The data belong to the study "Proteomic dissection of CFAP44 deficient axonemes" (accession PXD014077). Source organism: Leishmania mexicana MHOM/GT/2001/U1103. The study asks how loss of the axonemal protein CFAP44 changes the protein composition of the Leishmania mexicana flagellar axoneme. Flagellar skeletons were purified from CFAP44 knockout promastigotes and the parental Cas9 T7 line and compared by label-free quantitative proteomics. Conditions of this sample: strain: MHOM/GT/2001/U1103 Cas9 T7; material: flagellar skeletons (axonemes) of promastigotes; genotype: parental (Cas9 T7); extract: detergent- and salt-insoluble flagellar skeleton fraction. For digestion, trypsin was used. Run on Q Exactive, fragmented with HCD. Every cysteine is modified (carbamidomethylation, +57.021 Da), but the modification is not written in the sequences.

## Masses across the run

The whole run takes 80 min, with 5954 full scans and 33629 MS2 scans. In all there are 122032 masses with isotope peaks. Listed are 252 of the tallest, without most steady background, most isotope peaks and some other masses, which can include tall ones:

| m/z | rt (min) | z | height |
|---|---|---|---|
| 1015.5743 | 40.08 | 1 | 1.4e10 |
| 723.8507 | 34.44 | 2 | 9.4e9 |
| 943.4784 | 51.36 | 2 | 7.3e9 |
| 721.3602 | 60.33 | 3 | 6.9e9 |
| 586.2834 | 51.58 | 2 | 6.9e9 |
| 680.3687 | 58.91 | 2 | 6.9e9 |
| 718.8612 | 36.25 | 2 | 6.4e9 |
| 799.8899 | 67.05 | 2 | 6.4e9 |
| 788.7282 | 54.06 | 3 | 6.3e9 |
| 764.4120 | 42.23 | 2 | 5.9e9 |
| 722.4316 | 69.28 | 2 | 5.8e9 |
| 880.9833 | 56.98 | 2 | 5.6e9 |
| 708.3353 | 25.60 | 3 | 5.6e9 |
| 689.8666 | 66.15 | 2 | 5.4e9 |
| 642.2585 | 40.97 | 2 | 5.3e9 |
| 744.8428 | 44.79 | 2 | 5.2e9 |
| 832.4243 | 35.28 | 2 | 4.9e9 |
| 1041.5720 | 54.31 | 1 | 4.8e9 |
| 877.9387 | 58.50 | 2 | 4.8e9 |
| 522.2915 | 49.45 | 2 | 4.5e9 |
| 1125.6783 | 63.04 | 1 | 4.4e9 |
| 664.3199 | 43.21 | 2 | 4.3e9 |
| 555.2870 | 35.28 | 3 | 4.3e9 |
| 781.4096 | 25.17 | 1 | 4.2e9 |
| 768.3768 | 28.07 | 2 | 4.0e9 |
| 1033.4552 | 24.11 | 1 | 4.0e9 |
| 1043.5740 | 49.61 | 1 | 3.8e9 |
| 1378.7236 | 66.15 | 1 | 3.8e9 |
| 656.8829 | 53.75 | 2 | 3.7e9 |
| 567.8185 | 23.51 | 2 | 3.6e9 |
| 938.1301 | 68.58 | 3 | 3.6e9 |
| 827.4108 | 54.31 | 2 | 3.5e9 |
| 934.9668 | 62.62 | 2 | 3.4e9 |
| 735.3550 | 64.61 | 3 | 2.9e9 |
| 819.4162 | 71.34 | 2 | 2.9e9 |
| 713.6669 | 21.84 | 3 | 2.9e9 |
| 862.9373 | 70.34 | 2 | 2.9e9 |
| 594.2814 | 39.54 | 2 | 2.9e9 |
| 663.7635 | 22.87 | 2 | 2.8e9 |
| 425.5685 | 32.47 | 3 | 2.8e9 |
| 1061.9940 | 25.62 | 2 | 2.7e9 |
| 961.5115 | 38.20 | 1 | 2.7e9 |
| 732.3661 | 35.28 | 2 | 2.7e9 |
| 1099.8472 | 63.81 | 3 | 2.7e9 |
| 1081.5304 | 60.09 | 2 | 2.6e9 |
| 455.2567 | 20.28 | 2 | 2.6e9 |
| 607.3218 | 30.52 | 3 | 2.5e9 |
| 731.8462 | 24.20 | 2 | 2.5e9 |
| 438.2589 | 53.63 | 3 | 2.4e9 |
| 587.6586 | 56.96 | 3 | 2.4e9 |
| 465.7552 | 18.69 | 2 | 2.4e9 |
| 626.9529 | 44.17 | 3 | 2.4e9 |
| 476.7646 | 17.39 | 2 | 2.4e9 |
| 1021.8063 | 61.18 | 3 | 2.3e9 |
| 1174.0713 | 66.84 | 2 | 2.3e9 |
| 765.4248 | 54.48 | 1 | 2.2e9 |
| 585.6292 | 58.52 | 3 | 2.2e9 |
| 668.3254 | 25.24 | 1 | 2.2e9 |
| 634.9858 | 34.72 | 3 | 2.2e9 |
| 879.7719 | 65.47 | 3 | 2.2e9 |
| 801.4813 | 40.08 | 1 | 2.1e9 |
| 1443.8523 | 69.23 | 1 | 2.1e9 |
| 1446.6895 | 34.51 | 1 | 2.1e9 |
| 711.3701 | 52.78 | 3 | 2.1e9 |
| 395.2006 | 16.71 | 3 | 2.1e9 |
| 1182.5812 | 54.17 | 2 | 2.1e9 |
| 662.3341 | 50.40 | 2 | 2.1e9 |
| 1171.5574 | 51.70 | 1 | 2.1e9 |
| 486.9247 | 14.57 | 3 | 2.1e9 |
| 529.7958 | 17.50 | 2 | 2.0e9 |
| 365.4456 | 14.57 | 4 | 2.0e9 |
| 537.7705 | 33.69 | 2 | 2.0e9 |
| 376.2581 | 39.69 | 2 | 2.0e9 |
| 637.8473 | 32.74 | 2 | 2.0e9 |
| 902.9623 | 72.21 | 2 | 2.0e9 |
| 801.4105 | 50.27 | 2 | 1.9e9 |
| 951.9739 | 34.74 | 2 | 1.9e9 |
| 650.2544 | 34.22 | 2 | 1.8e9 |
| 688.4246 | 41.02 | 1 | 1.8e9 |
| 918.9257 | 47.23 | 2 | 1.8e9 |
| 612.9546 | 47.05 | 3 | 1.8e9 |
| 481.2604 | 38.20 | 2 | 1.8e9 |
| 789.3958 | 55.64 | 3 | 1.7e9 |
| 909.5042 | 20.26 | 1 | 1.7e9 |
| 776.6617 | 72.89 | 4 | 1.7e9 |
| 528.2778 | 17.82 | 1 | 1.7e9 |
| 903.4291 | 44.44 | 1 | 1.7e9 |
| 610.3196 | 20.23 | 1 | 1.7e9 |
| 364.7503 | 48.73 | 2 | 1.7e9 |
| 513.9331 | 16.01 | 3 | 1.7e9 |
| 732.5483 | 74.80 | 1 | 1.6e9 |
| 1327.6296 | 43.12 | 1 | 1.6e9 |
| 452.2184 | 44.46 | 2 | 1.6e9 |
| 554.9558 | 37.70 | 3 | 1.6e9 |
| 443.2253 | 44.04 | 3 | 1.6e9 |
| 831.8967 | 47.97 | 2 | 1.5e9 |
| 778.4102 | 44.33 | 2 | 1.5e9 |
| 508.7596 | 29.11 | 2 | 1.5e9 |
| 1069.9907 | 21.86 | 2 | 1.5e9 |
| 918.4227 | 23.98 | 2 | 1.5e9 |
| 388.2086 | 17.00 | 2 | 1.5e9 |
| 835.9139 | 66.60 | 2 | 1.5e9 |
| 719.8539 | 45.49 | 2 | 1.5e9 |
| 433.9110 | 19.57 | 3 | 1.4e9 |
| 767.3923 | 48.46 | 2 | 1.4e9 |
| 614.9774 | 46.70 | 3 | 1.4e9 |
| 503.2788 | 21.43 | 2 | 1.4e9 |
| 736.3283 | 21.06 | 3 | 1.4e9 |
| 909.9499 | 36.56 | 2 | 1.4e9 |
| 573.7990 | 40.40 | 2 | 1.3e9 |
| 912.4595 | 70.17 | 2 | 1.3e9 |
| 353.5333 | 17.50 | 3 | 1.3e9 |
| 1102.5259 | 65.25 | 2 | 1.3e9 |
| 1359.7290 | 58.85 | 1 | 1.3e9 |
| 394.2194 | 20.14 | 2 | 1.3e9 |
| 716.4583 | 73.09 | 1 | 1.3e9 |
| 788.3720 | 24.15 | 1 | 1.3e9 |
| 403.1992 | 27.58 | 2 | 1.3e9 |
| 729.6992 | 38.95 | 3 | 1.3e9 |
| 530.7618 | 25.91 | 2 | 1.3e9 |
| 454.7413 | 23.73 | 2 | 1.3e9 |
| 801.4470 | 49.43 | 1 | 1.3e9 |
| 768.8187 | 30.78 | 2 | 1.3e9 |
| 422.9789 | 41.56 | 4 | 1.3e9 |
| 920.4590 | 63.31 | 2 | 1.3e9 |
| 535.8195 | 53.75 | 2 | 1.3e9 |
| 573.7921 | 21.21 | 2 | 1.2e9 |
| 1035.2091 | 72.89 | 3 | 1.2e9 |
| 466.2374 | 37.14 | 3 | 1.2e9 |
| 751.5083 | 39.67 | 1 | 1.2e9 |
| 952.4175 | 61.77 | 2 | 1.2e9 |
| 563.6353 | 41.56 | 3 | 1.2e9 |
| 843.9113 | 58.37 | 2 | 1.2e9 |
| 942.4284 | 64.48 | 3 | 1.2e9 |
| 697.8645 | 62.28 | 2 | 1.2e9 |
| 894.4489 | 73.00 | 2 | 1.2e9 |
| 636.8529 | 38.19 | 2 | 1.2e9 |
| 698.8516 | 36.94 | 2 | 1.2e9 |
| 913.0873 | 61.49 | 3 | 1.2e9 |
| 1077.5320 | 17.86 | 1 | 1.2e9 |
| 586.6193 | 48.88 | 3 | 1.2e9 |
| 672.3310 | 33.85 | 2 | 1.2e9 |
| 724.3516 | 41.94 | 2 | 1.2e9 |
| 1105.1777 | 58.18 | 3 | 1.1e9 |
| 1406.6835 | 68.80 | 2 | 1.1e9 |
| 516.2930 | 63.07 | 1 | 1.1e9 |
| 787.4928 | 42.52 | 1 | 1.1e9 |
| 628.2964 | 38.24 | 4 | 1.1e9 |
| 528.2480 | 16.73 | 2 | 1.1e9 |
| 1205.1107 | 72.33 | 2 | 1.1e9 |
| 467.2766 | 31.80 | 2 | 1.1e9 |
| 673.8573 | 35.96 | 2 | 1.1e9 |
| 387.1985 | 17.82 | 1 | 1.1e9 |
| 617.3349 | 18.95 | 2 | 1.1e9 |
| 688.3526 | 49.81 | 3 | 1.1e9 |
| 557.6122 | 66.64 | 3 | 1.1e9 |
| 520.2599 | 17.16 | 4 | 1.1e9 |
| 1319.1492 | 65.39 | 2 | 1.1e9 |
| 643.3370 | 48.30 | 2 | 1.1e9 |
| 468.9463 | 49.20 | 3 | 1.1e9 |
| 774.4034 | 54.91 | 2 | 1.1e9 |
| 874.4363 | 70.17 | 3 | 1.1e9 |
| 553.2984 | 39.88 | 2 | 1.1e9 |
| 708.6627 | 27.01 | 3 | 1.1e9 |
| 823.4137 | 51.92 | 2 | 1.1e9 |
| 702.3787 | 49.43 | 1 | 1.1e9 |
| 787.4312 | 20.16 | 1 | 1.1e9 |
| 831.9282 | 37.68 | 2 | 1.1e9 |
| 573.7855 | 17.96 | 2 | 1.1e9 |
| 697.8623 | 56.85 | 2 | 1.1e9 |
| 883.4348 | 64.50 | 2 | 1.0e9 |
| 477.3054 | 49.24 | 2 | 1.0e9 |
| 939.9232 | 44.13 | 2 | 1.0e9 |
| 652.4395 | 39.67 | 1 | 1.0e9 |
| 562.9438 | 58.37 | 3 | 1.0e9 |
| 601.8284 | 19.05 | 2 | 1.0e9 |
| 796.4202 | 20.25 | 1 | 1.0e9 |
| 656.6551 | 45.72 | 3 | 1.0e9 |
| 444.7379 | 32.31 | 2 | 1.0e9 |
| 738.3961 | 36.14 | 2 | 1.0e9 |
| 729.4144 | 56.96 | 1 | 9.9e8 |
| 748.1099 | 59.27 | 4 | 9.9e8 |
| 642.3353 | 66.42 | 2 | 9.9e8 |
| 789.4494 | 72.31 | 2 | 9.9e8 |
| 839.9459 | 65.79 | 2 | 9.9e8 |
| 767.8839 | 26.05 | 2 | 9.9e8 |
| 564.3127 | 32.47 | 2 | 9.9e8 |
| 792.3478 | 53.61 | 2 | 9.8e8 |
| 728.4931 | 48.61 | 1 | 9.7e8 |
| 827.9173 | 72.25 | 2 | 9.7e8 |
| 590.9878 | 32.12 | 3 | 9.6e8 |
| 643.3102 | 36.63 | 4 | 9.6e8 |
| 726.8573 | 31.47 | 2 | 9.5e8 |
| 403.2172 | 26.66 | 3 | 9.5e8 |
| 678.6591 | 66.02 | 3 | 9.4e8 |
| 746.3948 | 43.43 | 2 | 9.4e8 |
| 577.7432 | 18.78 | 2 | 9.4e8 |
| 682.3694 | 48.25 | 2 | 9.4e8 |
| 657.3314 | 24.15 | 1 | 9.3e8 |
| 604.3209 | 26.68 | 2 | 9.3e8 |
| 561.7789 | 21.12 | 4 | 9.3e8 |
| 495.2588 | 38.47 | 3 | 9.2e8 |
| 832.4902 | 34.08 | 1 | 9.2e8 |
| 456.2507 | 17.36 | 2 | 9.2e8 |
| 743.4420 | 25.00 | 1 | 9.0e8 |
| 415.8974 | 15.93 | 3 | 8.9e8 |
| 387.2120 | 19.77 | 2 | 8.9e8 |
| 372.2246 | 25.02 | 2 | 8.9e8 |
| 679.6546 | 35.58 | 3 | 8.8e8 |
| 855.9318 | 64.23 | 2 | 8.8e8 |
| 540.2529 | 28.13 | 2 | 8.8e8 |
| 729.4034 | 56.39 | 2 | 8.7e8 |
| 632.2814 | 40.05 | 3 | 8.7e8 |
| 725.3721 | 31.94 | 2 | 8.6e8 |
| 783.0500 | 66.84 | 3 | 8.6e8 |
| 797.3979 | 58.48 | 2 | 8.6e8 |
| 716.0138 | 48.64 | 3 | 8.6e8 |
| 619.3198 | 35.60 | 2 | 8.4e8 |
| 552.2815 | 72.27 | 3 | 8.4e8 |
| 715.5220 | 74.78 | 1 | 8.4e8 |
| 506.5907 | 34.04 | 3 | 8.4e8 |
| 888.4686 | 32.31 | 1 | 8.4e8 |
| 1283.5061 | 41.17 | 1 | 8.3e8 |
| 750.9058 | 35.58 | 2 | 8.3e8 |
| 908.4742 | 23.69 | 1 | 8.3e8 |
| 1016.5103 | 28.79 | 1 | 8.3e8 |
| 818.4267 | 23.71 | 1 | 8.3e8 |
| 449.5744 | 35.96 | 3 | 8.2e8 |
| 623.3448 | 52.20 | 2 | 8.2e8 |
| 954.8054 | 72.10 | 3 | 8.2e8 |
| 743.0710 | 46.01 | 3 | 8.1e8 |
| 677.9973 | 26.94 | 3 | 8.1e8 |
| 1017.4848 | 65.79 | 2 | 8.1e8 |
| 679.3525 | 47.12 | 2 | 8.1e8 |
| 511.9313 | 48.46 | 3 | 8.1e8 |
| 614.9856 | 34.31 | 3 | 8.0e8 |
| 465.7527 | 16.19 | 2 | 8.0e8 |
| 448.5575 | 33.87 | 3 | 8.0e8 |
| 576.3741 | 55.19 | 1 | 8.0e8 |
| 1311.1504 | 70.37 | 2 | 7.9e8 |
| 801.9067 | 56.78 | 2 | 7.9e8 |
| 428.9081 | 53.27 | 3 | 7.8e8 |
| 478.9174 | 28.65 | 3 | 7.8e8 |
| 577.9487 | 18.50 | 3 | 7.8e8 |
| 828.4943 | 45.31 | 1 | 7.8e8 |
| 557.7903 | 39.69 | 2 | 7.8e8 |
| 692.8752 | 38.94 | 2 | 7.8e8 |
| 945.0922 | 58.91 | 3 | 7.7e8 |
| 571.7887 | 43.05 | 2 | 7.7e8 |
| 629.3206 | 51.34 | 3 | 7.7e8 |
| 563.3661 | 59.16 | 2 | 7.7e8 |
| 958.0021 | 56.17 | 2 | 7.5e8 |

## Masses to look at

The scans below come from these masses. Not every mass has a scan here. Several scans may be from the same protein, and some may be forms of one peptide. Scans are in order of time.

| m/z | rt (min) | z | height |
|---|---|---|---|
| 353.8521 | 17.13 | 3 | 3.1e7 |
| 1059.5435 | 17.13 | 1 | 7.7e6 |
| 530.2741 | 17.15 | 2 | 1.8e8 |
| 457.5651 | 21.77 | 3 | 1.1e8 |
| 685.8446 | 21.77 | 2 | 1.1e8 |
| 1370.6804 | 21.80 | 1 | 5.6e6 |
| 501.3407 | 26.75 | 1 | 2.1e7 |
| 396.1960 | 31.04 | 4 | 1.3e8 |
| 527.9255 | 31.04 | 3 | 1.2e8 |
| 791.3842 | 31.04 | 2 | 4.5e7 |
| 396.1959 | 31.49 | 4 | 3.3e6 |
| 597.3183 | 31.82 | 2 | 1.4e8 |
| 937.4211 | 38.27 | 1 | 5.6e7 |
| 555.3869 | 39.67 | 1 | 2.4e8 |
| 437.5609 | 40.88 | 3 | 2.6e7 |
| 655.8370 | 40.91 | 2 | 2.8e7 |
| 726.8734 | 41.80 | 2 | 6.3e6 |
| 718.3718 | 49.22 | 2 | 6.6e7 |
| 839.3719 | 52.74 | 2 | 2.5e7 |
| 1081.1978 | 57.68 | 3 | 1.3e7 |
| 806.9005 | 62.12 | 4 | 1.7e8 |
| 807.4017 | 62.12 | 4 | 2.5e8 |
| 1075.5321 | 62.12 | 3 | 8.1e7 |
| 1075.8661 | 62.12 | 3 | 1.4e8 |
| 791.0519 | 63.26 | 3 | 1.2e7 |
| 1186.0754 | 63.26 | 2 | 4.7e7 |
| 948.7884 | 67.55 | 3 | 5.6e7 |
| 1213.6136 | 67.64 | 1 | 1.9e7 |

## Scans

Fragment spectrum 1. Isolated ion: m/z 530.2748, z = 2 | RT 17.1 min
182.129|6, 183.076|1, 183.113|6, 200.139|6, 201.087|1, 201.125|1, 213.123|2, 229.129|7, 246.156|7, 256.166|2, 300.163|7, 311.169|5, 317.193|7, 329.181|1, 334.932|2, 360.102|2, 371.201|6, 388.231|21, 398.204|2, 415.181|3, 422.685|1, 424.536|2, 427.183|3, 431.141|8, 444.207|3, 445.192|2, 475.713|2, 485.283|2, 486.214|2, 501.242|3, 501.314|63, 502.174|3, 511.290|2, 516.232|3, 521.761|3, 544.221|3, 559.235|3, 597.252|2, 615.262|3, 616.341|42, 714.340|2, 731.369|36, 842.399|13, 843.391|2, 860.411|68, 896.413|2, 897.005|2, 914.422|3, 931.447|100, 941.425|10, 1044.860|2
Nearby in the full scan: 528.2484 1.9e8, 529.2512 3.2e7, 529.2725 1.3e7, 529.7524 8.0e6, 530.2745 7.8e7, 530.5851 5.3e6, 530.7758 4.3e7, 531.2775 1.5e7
Likeliest peptide: KAEDDIAAAR [confident]
From: Radial spokehead-like protein (LMXM_07_0930, E9ALB0)
Fragment matches: y2 at 246.156, y3 at 317.193, y4 at 388.231, y5 at 501.314, y6 at 616.341, y7 at 731.369, y8 at 860.411, y9 at 931.447, b2 at 200.139, b3 at 329.181, b4 at 444.207, b5 at 559.235, y2-NH3 at 229.129, y3-NH3 at 300.163, y4-NH3 at 371.201, y7-NH3 at 714.340, y8-H2O at 842.399, y8-NH3 at 843.391, y9-NH3 at 914.422, b2-H2O at 182.129, b2-NH3 at 183.113, b3-H2O at 311.169, b4-NH3 at 427.183, precursor-NH3++ at 521.761, internal AE-H2O at 183.076, internal AE at 201.087, internal IAA at 256.166, internal EDD at 360.102, internal DDIA at 415.181, internal AEDD at 431.141

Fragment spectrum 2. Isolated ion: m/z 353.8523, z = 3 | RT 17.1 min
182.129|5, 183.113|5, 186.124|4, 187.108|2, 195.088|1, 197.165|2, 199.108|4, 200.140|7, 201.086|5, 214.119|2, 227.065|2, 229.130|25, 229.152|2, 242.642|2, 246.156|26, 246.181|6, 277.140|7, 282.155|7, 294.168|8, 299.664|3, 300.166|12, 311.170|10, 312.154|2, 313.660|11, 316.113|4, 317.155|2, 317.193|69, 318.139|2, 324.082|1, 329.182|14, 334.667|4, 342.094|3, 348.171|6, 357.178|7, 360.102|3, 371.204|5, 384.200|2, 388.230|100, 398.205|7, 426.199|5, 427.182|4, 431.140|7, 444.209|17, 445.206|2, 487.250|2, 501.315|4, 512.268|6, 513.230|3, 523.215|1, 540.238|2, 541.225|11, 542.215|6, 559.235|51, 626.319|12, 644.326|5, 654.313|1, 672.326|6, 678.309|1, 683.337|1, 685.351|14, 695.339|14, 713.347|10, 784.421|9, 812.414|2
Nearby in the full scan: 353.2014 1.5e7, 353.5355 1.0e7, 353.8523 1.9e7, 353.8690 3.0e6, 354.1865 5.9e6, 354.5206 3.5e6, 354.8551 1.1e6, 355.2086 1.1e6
The same neutral mass as scan 1, in a different charge state and at about the same time. Recurring here: that scan's b2, b3, b4, b5, y2, y3, y4 and y5.
Likeliest peptide: KAEDDIAAAR [confident]
From: Radial spokehead-like protein (LMXM_07_0930, E9ALB0)
Fragment matches: y2 at 246.156, y3 at 317.193, y4 at 388.230, y5 at 501.315, b2 at 200.140, b3 at 329.182, b4 at 444.209, b5 at 559.235, b6 at 672.326, y2-NH3 at 229.130, y3-NH3 at 300.166, y4-NH3 at 371.204, b2-H2O at 182.129, b2-NH3 at 183.113, b3-H2O at 311.170, b3-NH3 at 312.154, b4-H2O at 426.199, b4-NH3 at 427.182, b5-H2O at 541.225, b6-H2O at 654.313, a6 at 644.326, internal AE at 201.086, internal AAA at 214.119, internal AED at 316.113, internal EDD-H2O at 342.094, internal EDD at 360.102, internal AEDD at 431.140

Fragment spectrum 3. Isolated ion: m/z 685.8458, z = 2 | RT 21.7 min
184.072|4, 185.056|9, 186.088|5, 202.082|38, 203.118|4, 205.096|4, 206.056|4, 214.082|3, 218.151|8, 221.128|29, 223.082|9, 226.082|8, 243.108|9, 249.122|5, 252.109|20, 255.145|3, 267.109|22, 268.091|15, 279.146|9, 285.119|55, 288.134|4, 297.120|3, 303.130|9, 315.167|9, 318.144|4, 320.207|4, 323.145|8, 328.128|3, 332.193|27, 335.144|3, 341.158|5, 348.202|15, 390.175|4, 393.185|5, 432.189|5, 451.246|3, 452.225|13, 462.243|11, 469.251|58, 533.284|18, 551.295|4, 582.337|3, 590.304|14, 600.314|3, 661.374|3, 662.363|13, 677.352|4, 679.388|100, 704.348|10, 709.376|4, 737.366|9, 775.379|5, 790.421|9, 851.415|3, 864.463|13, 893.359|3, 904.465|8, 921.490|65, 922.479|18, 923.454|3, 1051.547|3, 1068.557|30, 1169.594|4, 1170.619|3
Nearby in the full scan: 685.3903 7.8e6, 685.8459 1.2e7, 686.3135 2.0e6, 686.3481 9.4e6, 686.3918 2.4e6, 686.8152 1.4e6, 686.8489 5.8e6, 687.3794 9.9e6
Likeliest peptide: NSTFGGQPLHNAK [confident]
From: Radial spokehead-like protein (LMXM_07_0930, E9ALB0)
Fragment matches: y2 at 218.151, y3 at 332.193, y4 at 469.251, y5 at 582.337, y6 at 679.388, y8 at 864.463, y9 at 921.490, y10 at 1068.557, y11 at 1169.594, b2 at 202.082, b3 at 303.130, y3-NH3 at 315.167, y4-NH3 at 452.225, y6-NH3 at 662.363, y7-NH3 at 790.421, y9-NH3 at 904.465, b2-H2O at 184.072, b2-NH3 at 185.056, b3-H2O at 285.119, b4-H2O at 432.189, internal GQ at 186.088, internal FG at 205.096, internal TF-CO at 221.128, internal GGQ at 243.108, internal TF at 249.122, internal HN at 252.109, internal HNA at 323.145, internal PLH at 348.202, internal FGGQ at 390.175, internal PLHN at 462.243, internal PLHNA at 533.284

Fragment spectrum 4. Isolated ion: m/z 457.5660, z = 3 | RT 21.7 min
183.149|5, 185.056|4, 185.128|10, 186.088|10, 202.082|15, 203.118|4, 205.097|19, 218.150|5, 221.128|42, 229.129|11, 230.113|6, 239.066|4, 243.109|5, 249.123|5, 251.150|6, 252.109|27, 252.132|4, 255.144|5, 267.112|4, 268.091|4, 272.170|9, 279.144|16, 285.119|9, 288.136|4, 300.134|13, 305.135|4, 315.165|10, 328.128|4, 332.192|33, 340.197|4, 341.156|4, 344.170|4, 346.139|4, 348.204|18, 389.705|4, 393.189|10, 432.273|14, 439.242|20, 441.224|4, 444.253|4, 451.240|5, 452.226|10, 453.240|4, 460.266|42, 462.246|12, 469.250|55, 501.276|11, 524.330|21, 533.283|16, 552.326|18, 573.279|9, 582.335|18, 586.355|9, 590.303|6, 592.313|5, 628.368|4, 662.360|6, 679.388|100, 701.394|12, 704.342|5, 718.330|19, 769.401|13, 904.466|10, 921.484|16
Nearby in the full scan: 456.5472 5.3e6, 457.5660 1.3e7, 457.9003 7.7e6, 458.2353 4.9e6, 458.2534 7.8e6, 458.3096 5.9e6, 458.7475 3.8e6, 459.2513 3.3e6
Same neutral mass as scan 3, in a different charge state and at about the same time. Shared peaks include that scan's b2, y2, y3, y4, y5, y6 and y9.
Likeliest peptide: NSTFGGQPLHNAK [confident]
From: Radial spokehead-like protein (LMXM_07_0930, E9ALB0)
Fragment matches: y2 at 218.150, y3 at 332.192, y4 at 469.250, y5 at 582.335, y6 at 679.388, y6++ at 340.197, y9 at 921.484, b2 at 202.082, y3-NH3 at 315.165, y4-H2O at 451.240, y4-NH3 at 452.226, y6-NH3 at 662.360, y9-NH3 at 904.466, b2-NH3 at 185.056, b3-H2O at 285.119, internal GGQ at 243.109, internal PLH at 348.204, internal PLHN at 462.246, internal PLHNA at 533.283

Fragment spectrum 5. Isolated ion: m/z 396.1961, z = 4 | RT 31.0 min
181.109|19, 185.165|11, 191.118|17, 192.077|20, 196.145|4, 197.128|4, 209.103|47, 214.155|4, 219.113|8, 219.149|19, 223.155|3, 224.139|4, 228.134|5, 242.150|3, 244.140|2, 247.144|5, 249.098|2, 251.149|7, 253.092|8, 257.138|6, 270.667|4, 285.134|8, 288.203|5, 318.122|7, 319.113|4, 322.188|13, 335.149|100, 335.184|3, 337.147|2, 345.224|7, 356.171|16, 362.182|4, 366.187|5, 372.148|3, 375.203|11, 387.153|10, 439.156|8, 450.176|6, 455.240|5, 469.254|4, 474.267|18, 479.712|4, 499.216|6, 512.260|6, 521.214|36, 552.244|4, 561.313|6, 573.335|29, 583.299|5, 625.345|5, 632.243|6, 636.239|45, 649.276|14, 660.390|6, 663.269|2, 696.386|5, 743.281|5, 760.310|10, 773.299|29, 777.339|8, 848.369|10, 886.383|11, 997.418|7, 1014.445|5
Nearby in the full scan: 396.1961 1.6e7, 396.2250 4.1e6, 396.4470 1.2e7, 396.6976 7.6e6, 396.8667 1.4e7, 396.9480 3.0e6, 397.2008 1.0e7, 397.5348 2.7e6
Likeliest peptide: LAHFVQLHDADCR [confident]
From: Radial spokehead-like protein (LMXM_07_0930, E9ALB0)
Fragment matches: y2 at 335.149, y3 at 450.176, y4 at 521.214, y5 at 636.239, y6 at 773.299, y6++ at 387.153, y7 at 886.383, y8 at 1014.445, b3 at 322.188, b4 at 469.254, b6 at 696.386, y2-NH3 at 318.122, y8-NH3 at 997.418, y8-NH3++ at 499.216, internal AH-CO at 181.109, internal AH at 209.103, internal QL-CO at 214.155, internal FV-CO at 219.149, internal LH-CO at 223.155, internal VQ at 228.134, internal QL at 242.150, internal FV at 247.144, internal LH at 251.149, internal HD at 253.092, internal HF-CO at 257.138, internal HF at 285.134, internal AHF at 356.171, internal FVQ at 375.203, internal HDAD at 439.156, internal AHFV at 455.240, internal HFVQ at 512.260

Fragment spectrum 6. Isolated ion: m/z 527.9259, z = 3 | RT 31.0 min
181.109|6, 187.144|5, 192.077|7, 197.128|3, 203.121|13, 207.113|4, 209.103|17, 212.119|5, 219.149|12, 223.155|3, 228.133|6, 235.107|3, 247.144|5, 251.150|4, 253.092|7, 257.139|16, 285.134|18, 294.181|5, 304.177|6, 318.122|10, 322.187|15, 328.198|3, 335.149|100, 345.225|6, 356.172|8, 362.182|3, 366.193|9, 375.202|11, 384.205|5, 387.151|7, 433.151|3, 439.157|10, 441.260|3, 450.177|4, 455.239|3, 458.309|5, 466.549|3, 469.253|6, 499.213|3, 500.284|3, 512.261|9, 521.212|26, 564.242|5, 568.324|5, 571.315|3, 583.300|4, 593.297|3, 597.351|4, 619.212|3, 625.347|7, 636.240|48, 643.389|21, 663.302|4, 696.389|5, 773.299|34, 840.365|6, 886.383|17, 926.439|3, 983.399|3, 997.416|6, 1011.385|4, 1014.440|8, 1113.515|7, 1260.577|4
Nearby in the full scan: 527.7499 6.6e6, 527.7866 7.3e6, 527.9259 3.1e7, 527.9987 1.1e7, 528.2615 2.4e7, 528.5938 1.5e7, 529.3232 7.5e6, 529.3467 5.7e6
Same neutral mass as scan 5, in a different charge state and at about the same time. Recurring here: scan 5's y2, y3, y4, y5, y6, y6++, y7 and y8.
Likeliest peptide: LAHFVQLHDADCR [confident]
From: Radial spokehead-like protein (LMXM_07_0930, E9ALB0)
Fragment matches: y2 at 335.149, y3 at 450.177, y4 at 521.212, y5 at 636.240, y6 at 773.299, y6++ at 387.151, y7 at 886.383, y8 at 1014.440, y9 at 1113.515, y10 at 1260.577, y11+++ at 466.549, b3 at 322.187, b4 at 469.253, b5 at 568.324, b6 at 696.389, y2-NH3 at 318.122, y3-NH3 at 433.151, y5-NH3 at 619.212, y8-NH3 at 997.416, y8-NH3++ at 499.213, b3-H2O at 304.177, a4 at 441.260, internal AH-CO at 181.109, internal AH at 209.103, internal FV-CO at 219.149, internal LH-CO at 223.155, internal VQ at 228.133, internal FV at 247.144, internal LH at 251.150, internal HD at 253.092, internal HF-CO at 257.139, internal HF at 285.134, internal AHF at 356.172, internal FVQ at 375.202, internal HFV at 384.205, internal HDAD at 439.157, internal AHFV at 455.239, internal HFVQ at 512.261

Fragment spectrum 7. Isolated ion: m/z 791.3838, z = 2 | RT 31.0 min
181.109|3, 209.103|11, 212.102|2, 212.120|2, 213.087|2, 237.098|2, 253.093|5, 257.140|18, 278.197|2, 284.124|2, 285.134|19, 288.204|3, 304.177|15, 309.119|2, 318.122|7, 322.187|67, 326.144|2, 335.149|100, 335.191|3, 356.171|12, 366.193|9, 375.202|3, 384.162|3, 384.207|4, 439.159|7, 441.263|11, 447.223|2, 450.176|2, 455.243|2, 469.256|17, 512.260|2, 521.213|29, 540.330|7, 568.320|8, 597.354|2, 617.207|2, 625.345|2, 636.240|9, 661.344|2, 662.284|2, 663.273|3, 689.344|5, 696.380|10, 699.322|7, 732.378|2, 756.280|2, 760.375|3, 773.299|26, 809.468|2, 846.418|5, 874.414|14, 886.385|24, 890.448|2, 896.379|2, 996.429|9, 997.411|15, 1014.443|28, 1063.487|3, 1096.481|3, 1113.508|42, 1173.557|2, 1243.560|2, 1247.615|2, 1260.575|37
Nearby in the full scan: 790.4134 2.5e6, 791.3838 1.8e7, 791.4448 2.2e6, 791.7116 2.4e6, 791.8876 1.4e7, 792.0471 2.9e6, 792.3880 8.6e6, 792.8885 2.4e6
The same neutral mass as scan 5, in a different charge state and at about the same time. Recurring here: scan 5's b6, y2, y3, y4, y5, y6, y7 and y8.
Likeliest peptide: LAHFVQLHDADCR [confident]
From: Radial spokehead-like protein (LMXM_07_0930, E9ALB0)
Fragment matches: y2 at 335.149, y3 at 450.176, y4 at 521.213, y5 at 636.240, y6 at 773.299, y7 at 886.385, y8 at 1014.443, y9 at 1113.508, y10 at 1260.575, y11++ at 699.322, b3 at 322.187, b4 at 469.256, b5 at 568.320, b6 at 696.380, b7 at 809.468, b11 at 1247.615, y2-NH3 at 318.122, y8-H2O at 996.429, y8-NH3 at 997.411, y9-NH3 at 1096.481, y10-NH3 at 1243.560, b3-H2O at 304.177, a4 at 441.263, a5 at 540.330, internal AH-CO at 181.109, internal AH at 209.103, internal HD at 253.093, internal HF-CO at 257.140, internal HF at 285.134, internal AHF at 356.171, internal FVQ at 375.202, internal HDAD at 439.159, internal AHFV at 455.243, internal HFVQ at 512.260

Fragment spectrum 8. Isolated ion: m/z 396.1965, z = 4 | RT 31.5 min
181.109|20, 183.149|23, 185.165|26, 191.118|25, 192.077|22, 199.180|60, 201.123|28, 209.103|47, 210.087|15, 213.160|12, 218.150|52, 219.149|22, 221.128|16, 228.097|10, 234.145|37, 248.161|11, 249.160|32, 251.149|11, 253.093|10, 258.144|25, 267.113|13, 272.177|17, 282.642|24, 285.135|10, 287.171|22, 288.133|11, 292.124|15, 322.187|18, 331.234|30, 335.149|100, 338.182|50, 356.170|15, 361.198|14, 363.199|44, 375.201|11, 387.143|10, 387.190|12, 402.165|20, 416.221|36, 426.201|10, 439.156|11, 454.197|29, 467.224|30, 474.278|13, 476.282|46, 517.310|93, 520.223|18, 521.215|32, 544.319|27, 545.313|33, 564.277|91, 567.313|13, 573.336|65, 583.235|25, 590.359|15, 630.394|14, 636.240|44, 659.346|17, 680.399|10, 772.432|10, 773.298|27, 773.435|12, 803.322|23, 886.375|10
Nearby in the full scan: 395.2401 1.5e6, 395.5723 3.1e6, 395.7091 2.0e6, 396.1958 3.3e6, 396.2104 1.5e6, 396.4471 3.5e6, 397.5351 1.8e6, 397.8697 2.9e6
The same neutral mass as scan 6, at another charge. The peaks in common include that scan's b3, y2, y4, y5, y6 and y7.
Likeliest peptide: LAHFVQLHDADCR [fairly confident]
From: Radial spokehead-like protein (LMXM_07_0930, E9ALB0)
Fragment matches: y2 at 335.149, y4 at 521.215, y5 at 636.240, y6 at 773.298, y7 at 886.375, b3 at 322.187

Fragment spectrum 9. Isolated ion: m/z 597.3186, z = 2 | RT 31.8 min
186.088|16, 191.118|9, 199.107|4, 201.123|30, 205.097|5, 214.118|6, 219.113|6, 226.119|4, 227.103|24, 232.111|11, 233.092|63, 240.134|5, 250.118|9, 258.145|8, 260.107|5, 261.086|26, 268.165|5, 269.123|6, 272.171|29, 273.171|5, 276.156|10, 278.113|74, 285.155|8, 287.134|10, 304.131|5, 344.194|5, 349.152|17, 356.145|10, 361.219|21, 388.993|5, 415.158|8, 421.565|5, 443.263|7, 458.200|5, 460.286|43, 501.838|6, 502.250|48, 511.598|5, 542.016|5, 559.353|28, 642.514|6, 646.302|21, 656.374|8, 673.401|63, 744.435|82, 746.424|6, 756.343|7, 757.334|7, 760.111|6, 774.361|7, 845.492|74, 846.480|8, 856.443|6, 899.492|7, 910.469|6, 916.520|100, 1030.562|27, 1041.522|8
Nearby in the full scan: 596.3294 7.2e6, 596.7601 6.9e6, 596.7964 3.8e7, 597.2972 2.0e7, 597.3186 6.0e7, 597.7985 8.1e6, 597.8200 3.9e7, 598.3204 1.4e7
Likeliest peptide: YNATANVVSVR [confident]
From: Radial spokehead-like protein (LMXM_07_0930, E9ALB0)
Fragment matches: y3 at 361.219, y4 at 460.286, y5 at 559.353, y6 at 673.401, y7 at 744.435, y9 at 916.520, y10 at 1030.562, b2 at 278.113, b3 at 349.152, y3-NH3 at 344.194, y4-NH3 at 443.263, y6-NH3 at 656.374, y9-NH3 at 899.492, b2-NH3 at 261.086, a2 at 250.118, internal NA at 186.088, internal NV at 214.118, internal NAT-H2O at 269.123, internal ANV at 285.155, internal NAT at 287.134

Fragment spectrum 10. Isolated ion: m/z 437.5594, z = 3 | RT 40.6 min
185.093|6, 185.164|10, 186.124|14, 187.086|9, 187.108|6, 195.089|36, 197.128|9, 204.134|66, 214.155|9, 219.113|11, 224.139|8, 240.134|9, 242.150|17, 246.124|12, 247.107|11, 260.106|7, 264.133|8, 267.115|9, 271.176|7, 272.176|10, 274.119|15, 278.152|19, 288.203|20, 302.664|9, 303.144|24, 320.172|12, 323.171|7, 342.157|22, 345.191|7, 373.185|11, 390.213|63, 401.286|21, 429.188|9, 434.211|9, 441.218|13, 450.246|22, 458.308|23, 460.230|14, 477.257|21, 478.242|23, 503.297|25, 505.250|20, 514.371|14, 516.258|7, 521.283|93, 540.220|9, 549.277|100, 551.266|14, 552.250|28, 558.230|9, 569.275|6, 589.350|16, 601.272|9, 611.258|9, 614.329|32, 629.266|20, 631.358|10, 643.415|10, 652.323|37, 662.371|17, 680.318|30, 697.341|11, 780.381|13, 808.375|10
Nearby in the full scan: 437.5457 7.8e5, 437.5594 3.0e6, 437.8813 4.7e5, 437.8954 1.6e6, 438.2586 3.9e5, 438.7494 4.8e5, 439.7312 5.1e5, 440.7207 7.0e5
Likeliest peptide: YRGTAMQLWGK [confident]
From: Radial spokehead-like protein (LMXM_07_0930, E9ALB0)
Fragment matches: y2 at 204.134, y3 at 390.213, y4 at 503.297, y5 at 631.358, b2 at 320.172, b4 at 478.242, b5 at 549.277, b6 at 680.318, b7 at 808.375, y2-H2O at 186.124, y2-NH3 at 187.108, y3-NH3 at 373.185, y5-NH3 at 614.329, b2-NH3 at 303.144, b4-H2O at 460.230, a4 at 450.246, a5 at 521.283, a6 at 652.323, a7 at 780.381

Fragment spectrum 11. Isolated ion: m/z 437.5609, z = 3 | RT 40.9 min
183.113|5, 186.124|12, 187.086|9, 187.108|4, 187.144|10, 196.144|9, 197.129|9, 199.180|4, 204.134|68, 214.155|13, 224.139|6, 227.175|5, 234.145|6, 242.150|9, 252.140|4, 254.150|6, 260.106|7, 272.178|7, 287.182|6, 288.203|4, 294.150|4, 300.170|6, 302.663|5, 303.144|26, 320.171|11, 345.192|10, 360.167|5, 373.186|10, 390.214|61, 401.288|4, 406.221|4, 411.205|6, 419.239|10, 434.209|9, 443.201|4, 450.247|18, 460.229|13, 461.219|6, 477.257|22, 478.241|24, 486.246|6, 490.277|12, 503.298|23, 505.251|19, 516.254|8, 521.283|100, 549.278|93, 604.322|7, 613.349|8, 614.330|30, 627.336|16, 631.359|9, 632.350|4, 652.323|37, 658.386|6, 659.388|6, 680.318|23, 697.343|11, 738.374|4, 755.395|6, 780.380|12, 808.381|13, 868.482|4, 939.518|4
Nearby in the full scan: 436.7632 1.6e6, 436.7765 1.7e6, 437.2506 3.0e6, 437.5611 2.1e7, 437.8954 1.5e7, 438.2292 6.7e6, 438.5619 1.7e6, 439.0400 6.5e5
The same precursor as scan 10 and at about the same time. The peaks in common include that scan's b4, b5, b6, b7, y2, y3, y4 and y5.
Likeliest peptide: YRGTAMQLWGK [confident]
From: Radial spokehead-like protein (LMXM_07_0930, E9ALB0)
Fragment matches: y2 at 204.134, y3 at 390.214, y4 at 503.298, y5 at 631.359, b2 at 320.171, b4 at 478.241, b5 at 549.278, b6 at 680.318, b7 at 808.381, y2-H2O at 186.124, y2-NH3 at 187.108, y3-NH3 at 373.186, y5-NH3 at 614.330, b2-NH3 at 303.144, b3-NH3 at 360.167, b4-H2O at 460.229, b4-NH3 at 461.219, a4 at 450.247, a5 at 521.283, a6 at 652.323, a7 at 780.380, internal QL-CO at 214.155, internal QL at 242.150, internal MQ at 260.106, internal LW-CO at 272.178, internal LW at 300.170

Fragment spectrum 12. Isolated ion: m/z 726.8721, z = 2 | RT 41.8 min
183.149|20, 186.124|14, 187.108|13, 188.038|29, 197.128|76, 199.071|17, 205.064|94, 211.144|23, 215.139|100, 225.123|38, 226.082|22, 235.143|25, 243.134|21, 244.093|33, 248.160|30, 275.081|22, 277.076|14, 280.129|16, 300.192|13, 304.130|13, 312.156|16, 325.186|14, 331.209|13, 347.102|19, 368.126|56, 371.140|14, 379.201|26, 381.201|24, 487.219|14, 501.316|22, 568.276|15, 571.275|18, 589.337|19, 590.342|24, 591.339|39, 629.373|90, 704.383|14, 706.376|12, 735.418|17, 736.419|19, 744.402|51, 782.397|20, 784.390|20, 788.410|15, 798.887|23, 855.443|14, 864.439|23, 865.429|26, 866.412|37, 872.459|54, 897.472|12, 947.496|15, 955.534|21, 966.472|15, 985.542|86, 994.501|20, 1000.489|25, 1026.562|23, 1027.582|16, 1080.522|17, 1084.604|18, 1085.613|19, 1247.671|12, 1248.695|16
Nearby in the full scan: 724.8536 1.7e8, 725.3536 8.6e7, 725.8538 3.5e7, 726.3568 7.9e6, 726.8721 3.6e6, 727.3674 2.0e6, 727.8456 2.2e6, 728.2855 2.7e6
Likeliest peptide: GM[Oxidation]YVLQDGAAVGVR picked at isotope +1 [confident]
From: Radial spokehead-like protein (LMXM_07_0930, E9ALB0)
Fragment matches: y3 at 331.209, y5 at 501.316, y7 at 629.373, y8 at 744.402, y9 at 872.459, y10 at 985.542, y11 at 1084.604, y12 at 1247.671, b2 at 205.064, b3 at 368.126, b3-CH4SO at 304.130, internal DGA at 244.093, y11 isotope at 1085.613

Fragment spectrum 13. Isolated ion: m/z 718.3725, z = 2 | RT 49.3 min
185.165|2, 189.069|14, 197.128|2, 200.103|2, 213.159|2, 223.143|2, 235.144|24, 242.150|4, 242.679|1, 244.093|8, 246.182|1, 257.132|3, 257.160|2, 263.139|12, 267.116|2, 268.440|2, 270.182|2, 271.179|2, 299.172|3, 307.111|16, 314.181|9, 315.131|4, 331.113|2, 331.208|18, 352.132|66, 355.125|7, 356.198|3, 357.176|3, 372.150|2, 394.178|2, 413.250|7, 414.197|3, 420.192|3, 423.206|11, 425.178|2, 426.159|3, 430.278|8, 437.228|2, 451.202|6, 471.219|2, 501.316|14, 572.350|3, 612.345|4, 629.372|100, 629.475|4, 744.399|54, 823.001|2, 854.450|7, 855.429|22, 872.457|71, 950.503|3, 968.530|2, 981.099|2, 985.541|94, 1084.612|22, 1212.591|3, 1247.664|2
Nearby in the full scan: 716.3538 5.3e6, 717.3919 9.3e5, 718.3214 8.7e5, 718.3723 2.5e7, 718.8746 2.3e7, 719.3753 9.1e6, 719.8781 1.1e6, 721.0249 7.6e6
Likeliest peptide: GMYVLQDGAAVGVR [confident]
From: Radial spokehead-like protein (LMXM_07_0930, E9ALB0)
Fragment matches: y3 at 331.208, y4 at 430.278, y5 at 501.316, y6 at 572.350, y7 at 629.372, y8 at 744.399, y9 at 872.457, y10 at 985.541, y11 at 1084.612, y12 at 1247.664, b2 at 189.069, b3 at 352.132, b4 at 451.202, y2-NH3 at 257.160, y3-NH3 at 314.181, y4-NH3 at 413.250, y7-NH3 at 612.345, y9-H2O at 854.450, y9-NH3 at 855.429, a4 at 423.206, internal VL-CO at 185.165, internal GAA at 200.103, internal VL at 213.159, internal YV-CO at 235.144, internal LQ at 242.150, internal QD at 244.093, internal YV at 263.139, internal GAAV at 299.172, internal DGAA at 315.131, internal LQD at 357.176, internal QDGA at 372.150, internal MYV at 394.178, internal LQDG at 414.197

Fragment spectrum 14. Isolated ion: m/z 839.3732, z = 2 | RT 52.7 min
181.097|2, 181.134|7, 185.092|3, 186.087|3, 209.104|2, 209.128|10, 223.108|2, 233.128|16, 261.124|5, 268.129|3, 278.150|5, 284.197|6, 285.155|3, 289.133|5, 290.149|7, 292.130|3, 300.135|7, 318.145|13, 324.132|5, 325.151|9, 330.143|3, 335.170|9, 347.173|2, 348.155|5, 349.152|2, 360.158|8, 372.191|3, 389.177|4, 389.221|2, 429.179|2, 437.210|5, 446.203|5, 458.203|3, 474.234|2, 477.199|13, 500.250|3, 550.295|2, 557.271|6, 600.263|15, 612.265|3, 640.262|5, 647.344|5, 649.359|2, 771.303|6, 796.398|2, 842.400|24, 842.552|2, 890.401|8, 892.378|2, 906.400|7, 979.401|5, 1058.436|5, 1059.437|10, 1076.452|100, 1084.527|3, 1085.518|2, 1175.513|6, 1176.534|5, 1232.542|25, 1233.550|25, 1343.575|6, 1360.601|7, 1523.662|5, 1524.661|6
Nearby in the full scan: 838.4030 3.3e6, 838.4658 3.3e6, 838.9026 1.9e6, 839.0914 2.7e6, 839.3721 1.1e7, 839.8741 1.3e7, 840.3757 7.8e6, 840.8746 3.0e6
Likeliest peptide: GPYQGVPSYEYMMR [confident]
From: Radial spokehead-like protein (LMXM_07_0930, E9ALB0)
Fragment matches: y4 at 600.263, y7 at 979.401, y8 at 1076.452, y9 at 1175.513, y10 at 1232.542, y11 at 1360.601, y12 at 1523.662, b3 at 318.145, b4 at 446.203, y2-NH3 at 289.133, y8-H2O at 1058.436, y11-NH3 at 1343.575, b3-H2O at 300.135, b4-NH3 at 429.179, a3 at 290.149, internal PS at 185.092, internal QG at 186.087, internal PY-CO at 233.128, internal PY at 261.124, internal QGV at 285.155, internal YQ at 292.130, internal PSY-H2O at 330.143, internal PSY at 348.155, internal YQG at 349.152, internal PSYE at 477.199, internal PSYEY at 640.262, internal PSYEYM at 771.303, y10 isotope at 1233.550, y12 isotope at 1524.661

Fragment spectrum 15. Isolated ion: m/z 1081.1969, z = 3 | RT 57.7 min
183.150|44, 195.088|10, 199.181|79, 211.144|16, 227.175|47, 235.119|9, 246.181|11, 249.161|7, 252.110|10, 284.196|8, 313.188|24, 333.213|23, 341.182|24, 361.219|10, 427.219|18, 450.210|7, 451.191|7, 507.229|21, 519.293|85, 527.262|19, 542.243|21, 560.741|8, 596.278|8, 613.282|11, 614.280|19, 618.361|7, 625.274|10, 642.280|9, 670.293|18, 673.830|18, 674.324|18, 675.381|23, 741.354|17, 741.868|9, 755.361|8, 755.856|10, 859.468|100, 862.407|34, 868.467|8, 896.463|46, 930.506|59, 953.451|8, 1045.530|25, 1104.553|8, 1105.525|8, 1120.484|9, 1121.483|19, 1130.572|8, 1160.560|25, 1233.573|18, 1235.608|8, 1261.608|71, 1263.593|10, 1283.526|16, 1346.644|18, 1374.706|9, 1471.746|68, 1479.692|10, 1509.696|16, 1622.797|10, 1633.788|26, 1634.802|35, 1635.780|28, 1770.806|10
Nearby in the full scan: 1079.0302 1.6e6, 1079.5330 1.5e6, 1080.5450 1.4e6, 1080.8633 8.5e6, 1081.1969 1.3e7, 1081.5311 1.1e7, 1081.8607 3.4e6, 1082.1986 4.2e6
Likeliest peptide: ILYGPTHNPHTDYLM[Oxidation]PITDDAPSGVWSVK picked at isotope +1 [confident]
From: Radial spokehead-like protein (LMXM_07_0930, E9ALB0)
Fragment matches: y2 at 246.181, y3 at 333.213, y4 at 519.293, y5 at 618.361, y6 at 675.381, y8 at 859.468, y9 at 930.506, y10 at 1045.530, y11 at 1160.560, y12 at 1261.608, y14 at 1471.746, b2 at 227.175, b8 at 896.463, b10 at 1130.572, b12 at 1346.644, b12++ at 673.830, b13++ at 755.361, b14 at 1622.797, a2 at 199.181, a8 at 868.467, internal PI-CO at 183.150, internal PI at 211.144, internal PH at 235.119, internal HN at 252.110, internal PSGV at 341.182, internal PITD at 427.219, internal PTHN at 450.210, internal PHTD at 451.191, internal PSGVW at 527.262, internal PITDD at 542.243, internal PITDDA at 613.282, internal PITDDA isotope at 614.280, b13++ isotope at 755.856

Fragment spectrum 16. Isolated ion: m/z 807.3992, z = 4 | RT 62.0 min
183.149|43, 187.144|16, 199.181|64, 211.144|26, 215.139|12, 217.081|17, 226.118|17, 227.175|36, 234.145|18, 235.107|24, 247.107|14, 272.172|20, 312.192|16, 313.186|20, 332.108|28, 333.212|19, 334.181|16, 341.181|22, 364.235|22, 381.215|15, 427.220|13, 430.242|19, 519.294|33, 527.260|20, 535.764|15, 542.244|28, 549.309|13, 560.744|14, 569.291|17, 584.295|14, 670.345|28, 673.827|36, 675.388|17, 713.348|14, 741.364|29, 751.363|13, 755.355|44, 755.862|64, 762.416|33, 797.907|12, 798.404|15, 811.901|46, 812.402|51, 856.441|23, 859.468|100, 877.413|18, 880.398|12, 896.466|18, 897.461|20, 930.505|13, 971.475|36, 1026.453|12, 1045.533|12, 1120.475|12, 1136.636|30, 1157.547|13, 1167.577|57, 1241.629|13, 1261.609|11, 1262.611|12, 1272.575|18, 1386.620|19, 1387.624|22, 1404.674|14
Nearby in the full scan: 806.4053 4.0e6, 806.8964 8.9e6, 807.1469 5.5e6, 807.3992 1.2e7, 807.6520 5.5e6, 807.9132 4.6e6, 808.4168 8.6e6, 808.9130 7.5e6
Likeliest peptide: ILYGPTHNPHTDYLMPITDDAPSGVWSVK picked at isotope +2 [confident]
From: Radial spokehead-like protein (LMXM_07_0930, E9ALB0)
Fragment matches: y3 at 333.212, y4 at 519.294, y6 at 675.388, y7 at 762.416, y8 at 859.468, y8++ at 430.242, y9 at 930.505, y10 at 1045.533, y12 at 1261.609, b2 at 227.175, b8 at 896.466, b12++ at 673.827, b13++ at 755.355, b14++ at 811.901, b15++ at 877.413, a2 at 199.181, internal PIT at 312.192, internal TDD at 332.108, internal PSGV at 341.181, internal PITD at 427.220, internal PSGVW at 527.260, internal PITDD at 542.244, b13++ isotope at 755.862, b14++ isotope at 812.402, b8 isotope at 897.461, y12 isotope at 1262.611

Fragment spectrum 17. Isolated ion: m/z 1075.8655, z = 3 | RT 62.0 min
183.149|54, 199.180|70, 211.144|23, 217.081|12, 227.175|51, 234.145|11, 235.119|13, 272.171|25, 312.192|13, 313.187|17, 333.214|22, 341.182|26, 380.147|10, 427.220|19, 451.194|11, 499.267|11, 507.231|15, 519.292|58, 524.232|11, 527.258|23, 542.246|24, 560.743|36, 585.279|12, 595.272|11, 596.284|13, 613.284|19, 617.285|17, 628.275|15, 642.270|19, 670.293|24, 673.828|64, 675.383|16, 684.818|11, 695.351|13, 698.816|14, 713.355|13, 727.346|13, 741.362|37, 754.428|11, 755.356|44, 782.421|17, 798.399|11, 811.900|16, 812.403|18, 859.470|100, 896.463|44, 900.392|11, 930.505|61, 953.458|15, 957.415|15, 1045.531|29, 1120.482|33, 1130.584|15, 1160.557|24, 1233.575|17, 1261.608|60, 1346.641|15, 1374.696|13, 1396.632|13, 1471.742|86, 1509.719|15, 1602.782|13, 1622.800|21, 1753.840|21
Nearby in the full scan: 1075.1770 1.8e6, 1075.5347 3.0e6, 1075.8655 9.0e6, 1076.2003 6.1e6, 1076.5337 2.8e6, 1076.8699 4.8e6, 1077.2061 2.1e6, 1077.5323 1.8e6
Likeliest peptide: ILYGPTHNPHTDYLMPITDDAPSGVWSVK picked at isotope +1 [confident]
From: Radial spokehead-like protein (LMXM_07_0930, E9ALB0)
Fragment matches: y3 at 333.214, y4 at 519.292, y6 at 675.383, y8 at 859.470, y9 at 930.505, y10 at 1045.531, y11 at 1160.557, y12 at 1261.608, y13 at 1374.696, y14 at 1471.742, y15 at 1602.782, b2 at 227.175, b7 at 782.421, b8 at 896.463, b10 at 1130.584, b12 at 1346.641, b12++ at 673.828, b13 at 1509.719, b13++ at 755.356, b14 at 1622.800, b14++ at 811.900, b15 at 1753.840, a2 at 199.180, a7 at 754.428, internal PI-CO at 183.149, internal PI at 211.144, internal TD at 217.081, internal PH at 235.119, internal PIT at 312.192, internal PSGV at 341.182, internal TDY at 380.147, internal PITD at 427.220, internal PHTD at 451.194, internal PSGVW at 527.258, internal PITDD at 542.246, internal PITDDA at 613.284, internal PHTDYL at 727.346, b14++ isotope at 812.403

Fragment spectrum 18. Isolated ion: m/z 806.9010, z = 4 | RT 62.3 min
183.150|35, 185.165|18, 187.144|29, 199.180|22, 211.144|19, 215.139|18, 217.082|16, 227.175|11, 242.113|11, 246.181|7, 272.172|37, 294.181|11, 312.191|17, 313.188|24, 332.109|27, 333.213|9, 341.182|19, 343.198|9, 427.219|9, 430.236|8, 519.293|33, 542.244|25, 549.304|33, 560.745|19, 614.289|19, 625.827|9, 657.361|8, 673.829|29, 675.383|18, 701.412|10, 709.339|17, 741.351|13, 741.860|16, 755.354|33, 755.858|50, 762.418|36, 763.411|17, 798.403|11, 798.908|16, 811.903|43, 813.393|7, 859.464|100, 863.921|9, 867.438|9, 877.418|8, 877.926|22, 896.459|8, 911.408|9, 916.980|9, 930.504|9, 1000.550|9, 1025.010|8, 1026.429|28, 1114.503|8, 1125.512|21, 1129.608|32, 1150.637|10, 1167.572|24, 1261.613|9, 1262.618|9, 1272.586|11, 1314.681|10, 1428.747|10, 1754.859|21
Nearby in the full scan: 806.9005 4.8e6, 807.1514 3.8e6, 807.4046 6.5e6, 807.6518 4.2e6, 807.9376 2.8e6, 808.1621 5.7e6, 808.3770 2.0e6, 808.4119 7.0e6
Likeliest peptide: ILYGPTHNPHTDYLMPITDDAPSGVWSVK [confident]
From: Radial spokehead-like protein (LMXM_07_0930, E9ALB0)
Fragment matches: y2 at 246.181, y3 at 333.213, y4 at 519.293, y6 at 675.383, y7 at 762.418, y8 at 859.464, y8++ at 430.236, y9 at 930.504, y12 at 1261.613, b2 at 227.175, b8 at 896.459, b12++ at 673.829, b13++ at 755.354, b14++ at 811.903, b15++ at 877.418, y6-H2O at 657.361, a2 at 199.180, internal PSG at 242.113, internal PIT-H2O at 294.181, internal PIT at 312.191, internal TDD at 332.109, internal PSGV at 341.182, internal PITD at 427.219, internal PITDD at 542.244, internal PSGVWS at 614.289, b13++ isotope at 755.858, y12 isotope at 1262.618

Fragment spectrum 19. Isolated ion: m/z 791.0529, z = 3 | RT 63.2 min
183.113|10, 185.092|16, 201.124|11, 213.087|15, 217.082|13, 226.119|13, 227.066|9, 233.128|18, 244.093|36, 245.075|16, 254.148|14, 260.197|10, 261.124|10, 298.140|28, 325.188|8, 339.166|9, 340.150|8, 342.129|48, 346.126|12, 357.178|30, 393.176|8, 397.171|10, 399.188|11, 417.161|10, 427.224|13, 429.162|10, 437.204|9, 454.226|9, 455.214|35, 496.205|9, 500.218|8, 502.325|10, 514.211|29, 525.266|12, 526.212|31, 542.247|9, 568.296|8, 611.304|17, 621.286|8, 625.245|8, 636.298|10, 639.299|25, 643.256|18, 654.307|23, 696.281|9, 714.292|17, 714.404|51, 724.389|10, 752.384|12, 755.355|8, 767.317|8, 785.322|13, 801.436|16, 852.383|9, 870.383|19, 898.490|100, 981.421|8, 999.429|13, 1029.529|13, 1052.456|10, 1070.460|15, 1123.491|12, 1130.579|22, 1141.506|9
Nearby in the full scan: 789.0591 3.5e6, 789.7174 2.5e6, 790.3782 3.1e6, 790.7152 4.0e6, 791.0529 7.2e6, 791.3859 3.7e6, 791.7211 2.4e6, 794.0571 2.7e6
Likeliest peptide: QDLPAETDEAAVTMPSPDEILK picked at isotope +1 [confident]
From: Radial spokehead-like protein (LMXM_07_0930, E9ALB0)
Fragment matches: y2 at 260.197, y4 at 502.325, y6 at 714.404, y7 at 801.436, y8 at 898.490, y9 at 1029.529, y10 at 1130.579, b2 at 244.093, b3 at 357.178, b4 at 454.226, b5 at 525.266, b6 at 654.307, b7 at 755.355, b8 at 870.383, b9 at 999.429, b10 at 1070.460, b11 at 1141.506, b2-NH3 at 227.066, b3-H2O at 339.166, b3-NH3 at 340.150, b4-NH3 at 437.204, b6-H2O at 636.298, b8-H2O at 852.383, b9-H2O at 981.421, b10-H2O at 1052.456, b11-H2O at 1123.491, internal VT-H2O at 183.113, internal PS at 185.092, internal VT at 201.124, internal PD at 213.087, internal TD at 217.082, internal DE at 245.075, internal PAE at 298.140, internal PDE at 342.129, internal ETD at 346.126, internal PSPD at 397.171, internal PAET at 399.188, internal AETD at 417.161, internal SPDE at 429.162, internal PDEI at 455.214, internal PAETD at 514.211, internal PSPDE at 526.212, internal PDEIL at 568.296, internal PSPDEI at 639.299, internal PAETDE at 643.256

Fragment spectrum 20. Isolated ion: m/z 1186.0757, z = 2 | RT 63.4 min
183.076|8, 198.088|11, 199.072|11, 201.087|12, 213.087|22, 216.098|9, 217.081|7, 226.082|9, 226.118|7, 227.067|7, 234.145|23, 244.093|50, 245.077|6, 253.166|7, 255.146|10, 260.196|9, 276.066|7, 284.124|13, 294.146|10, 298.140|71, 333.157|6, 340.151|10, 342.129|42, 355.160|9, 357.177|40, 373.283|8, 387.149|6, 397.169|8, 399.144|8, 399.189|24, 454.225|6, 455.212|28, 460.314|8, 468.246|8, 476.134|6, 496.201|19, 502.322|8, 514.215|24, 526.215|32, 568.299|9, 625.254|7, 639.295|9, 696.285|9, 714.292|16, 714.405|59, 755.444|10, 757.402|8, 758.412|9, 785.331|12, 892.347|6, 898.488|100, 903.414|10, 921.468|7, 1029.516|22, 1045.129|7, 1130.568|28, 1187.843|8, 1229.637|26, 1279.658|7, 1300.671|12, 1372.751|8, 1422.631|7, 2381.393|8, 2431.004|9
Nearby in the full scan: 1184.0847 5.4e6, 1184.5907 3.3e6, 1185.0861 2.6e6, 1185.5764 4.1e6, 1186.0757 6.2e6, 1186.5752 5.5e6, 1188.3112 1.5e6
Likeliest peptide: QDLPAETDEAAVTMPSPDEILK picked at isotope +1 [confident]
From: Radial spokehead-like protein (LMXM_07_0930, E9ALB0)
Fragment matches: y2 at 260.196, y3 at 373.283, y4 at 502.322, y6 at 714.405, y8 at 898.488, y9 at 1029.516, y10 at 1130.568, y11 at 1229.637, y12 at 1300.671, b2 at 244.093, b3 at 357.177, b4 at 454.225, b2-H2O at 226.082, b2-NH3 at 227.067, b3-NH3 at 340.151, a2 at 216.098, internal PAE at 298.140, internal PDE at 342.129, internal DEAA at 387.149, internal PSPD at 397.169, internal PAET at 399.189, internal PDEI at 455.212, internal PAETD at 514.215, internal PSPDE at 526.215, internal PDEIL at 568.299, internal PSPDEI at 639.295

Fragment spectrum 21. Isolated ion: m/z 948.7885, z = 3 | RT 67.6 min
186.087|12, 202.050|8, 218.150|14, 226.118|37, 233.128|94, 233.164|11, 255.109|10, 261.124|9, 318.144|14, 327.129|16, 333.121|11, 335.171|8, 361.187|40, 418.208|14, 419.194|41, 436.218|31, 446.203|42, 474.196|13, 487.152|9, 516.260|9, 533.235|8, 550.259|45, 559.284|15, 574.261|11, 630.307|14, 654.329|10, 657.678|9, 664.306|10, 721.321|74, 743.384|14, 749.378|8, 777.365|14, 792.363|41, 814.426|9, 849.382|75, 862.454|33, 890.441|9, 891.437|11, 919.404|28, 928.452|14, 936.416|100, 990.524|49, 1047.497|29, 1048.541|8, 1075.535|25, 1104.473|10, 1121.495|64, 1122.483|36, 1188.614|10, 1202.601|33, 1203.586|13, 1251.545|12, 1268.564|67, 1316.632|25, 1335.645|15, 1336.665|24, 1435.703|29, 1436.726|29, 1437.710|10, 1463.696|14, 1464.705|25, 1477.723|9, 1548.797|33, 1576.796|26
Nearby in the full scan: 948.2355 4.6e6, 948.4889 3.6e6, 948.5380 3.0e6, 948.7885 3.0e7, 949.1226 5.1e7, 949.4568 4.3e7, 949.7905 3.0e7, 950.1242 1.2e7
Likeliest peptide: unknown

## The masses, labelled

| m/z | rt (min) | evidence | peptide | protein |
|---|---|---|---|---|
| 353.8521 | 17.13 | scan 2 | KAEDDIAAAR | Radial spokehead-like protein (E9ALB0) |
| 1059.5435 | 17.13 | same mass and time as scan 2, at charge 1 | KAEDDIAAAR | Radial spokehead-like protein (E9ALB0) |
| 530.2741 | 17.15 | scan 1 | KAEDDIAAAR | Radial spokehead-like protein (E9ALB0) |
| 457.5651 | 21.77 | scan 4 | NSTFGGQPLHNAK | Radial spokehead-like protein (E9ALB0) |
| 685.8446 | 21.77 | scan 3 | NSTFGGQPLHNAK | Radial spokehead-like protein (E9ALB0) |
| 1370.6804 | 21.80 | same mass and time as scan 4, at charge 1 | NSTFGGQPLHNAK | Radial spokehead-like protein (E9ALB0) |
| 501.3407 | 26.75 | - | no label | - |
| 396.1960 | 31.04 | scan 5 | LAHFVQLHDADCR | Radial spokehead-like protein (E9ALB0) |
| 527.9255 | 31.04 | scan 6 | LAHFVQLHDADCR | Radial spokehead-like protein (E9ALB0) |
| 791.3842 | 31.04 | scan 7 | LAHFVQLHDADCR | Radial spokehead-like protein (E9ALB0) |
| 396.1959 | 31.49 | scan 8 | LAHFVQLHDADCR | Radial spokehead-like protein (E9ALB0) |
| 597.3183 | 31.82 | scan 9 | YNATANVVSVR | Radial spokehead-like protein (E9ALB0) |
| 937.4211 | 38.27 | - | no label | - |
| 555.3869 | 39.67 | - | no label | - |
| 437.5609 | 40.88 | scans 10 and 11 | YRGTAMQLWGK | Radial spokehead-like protein (E9ALB0) |
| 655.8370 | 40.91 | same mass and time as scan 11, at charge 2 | YRGTAMQLWGK | Radial spokehead-like protein (E9ALB0) |
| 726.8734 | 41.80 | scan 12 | GM[Oxidation]YVLQDGAAVGVR picked at isotope +1 | Radial spokehead-like protein (E9ALB0) |
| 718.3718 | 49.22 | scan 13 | GMYVLQDGAAVGVR | Radial spokehead-like protein (E9ALB0) |
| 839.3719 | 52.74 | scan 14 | GPYQGVPSYEYMMR | Radial spokehead-like protein (E9ALB0) |
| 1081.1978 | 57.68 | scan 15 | ILYGPTHNPHTDYLM[Oxidation]PITDDAPSGVWSVK picked at isotope +1 | Radial spokehead-like protein (E9ALB0) |
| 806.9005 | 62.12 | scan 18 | ILYGPTHNPHTDYLMPITDDAPSGVWSVK | Radial spokehead-like protein (E9ALB0) |
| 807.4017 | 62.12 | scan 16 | ILYGPTHNPHTDYLMPITDDAPSGVWSVK picked at isotope +2 | Radial spokehead-like protein (E9ALB0) |
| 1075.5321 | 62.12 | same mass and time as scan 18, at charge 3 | ILYGPTHNPHTDYLMPITDDAPSGVWSVK | Radial spokehead-like protein (E9ALB0) |
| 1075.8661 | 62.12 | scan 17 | ILYGPTHNPHTDYLMPITDDAPSGVWSVK picked at isotope +1 | Radial spokehead-like protein (E9ALB0) |
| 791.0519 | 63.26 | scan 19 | QDLPAETDEAAVTMPSPDEILK picked at isotope +1 | Radial spokehead-like protein (E9ALB0) |
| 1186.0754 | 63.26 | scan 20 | QDLPAETDEAAVTMPSPDEILK picked at isotope +1 | Radial spokehead-like protein (E9ALB0) |
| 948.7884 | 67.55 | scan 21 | no label | - |
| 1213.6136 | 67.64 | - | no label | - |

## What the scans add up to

- Scans 1, 2, 3, 4, 5, 6, 7, 8, 9, 10, 11, 12, 13, 14, 15, 16, 17, 18, 19 and 20: 9 peptides of Radial spokehead-like protein (LMXM_07_0930, E9ALB0). These scans cover residues 35-45, 98-143, 193-205, 210-236 and 255-294 of its 330 residues.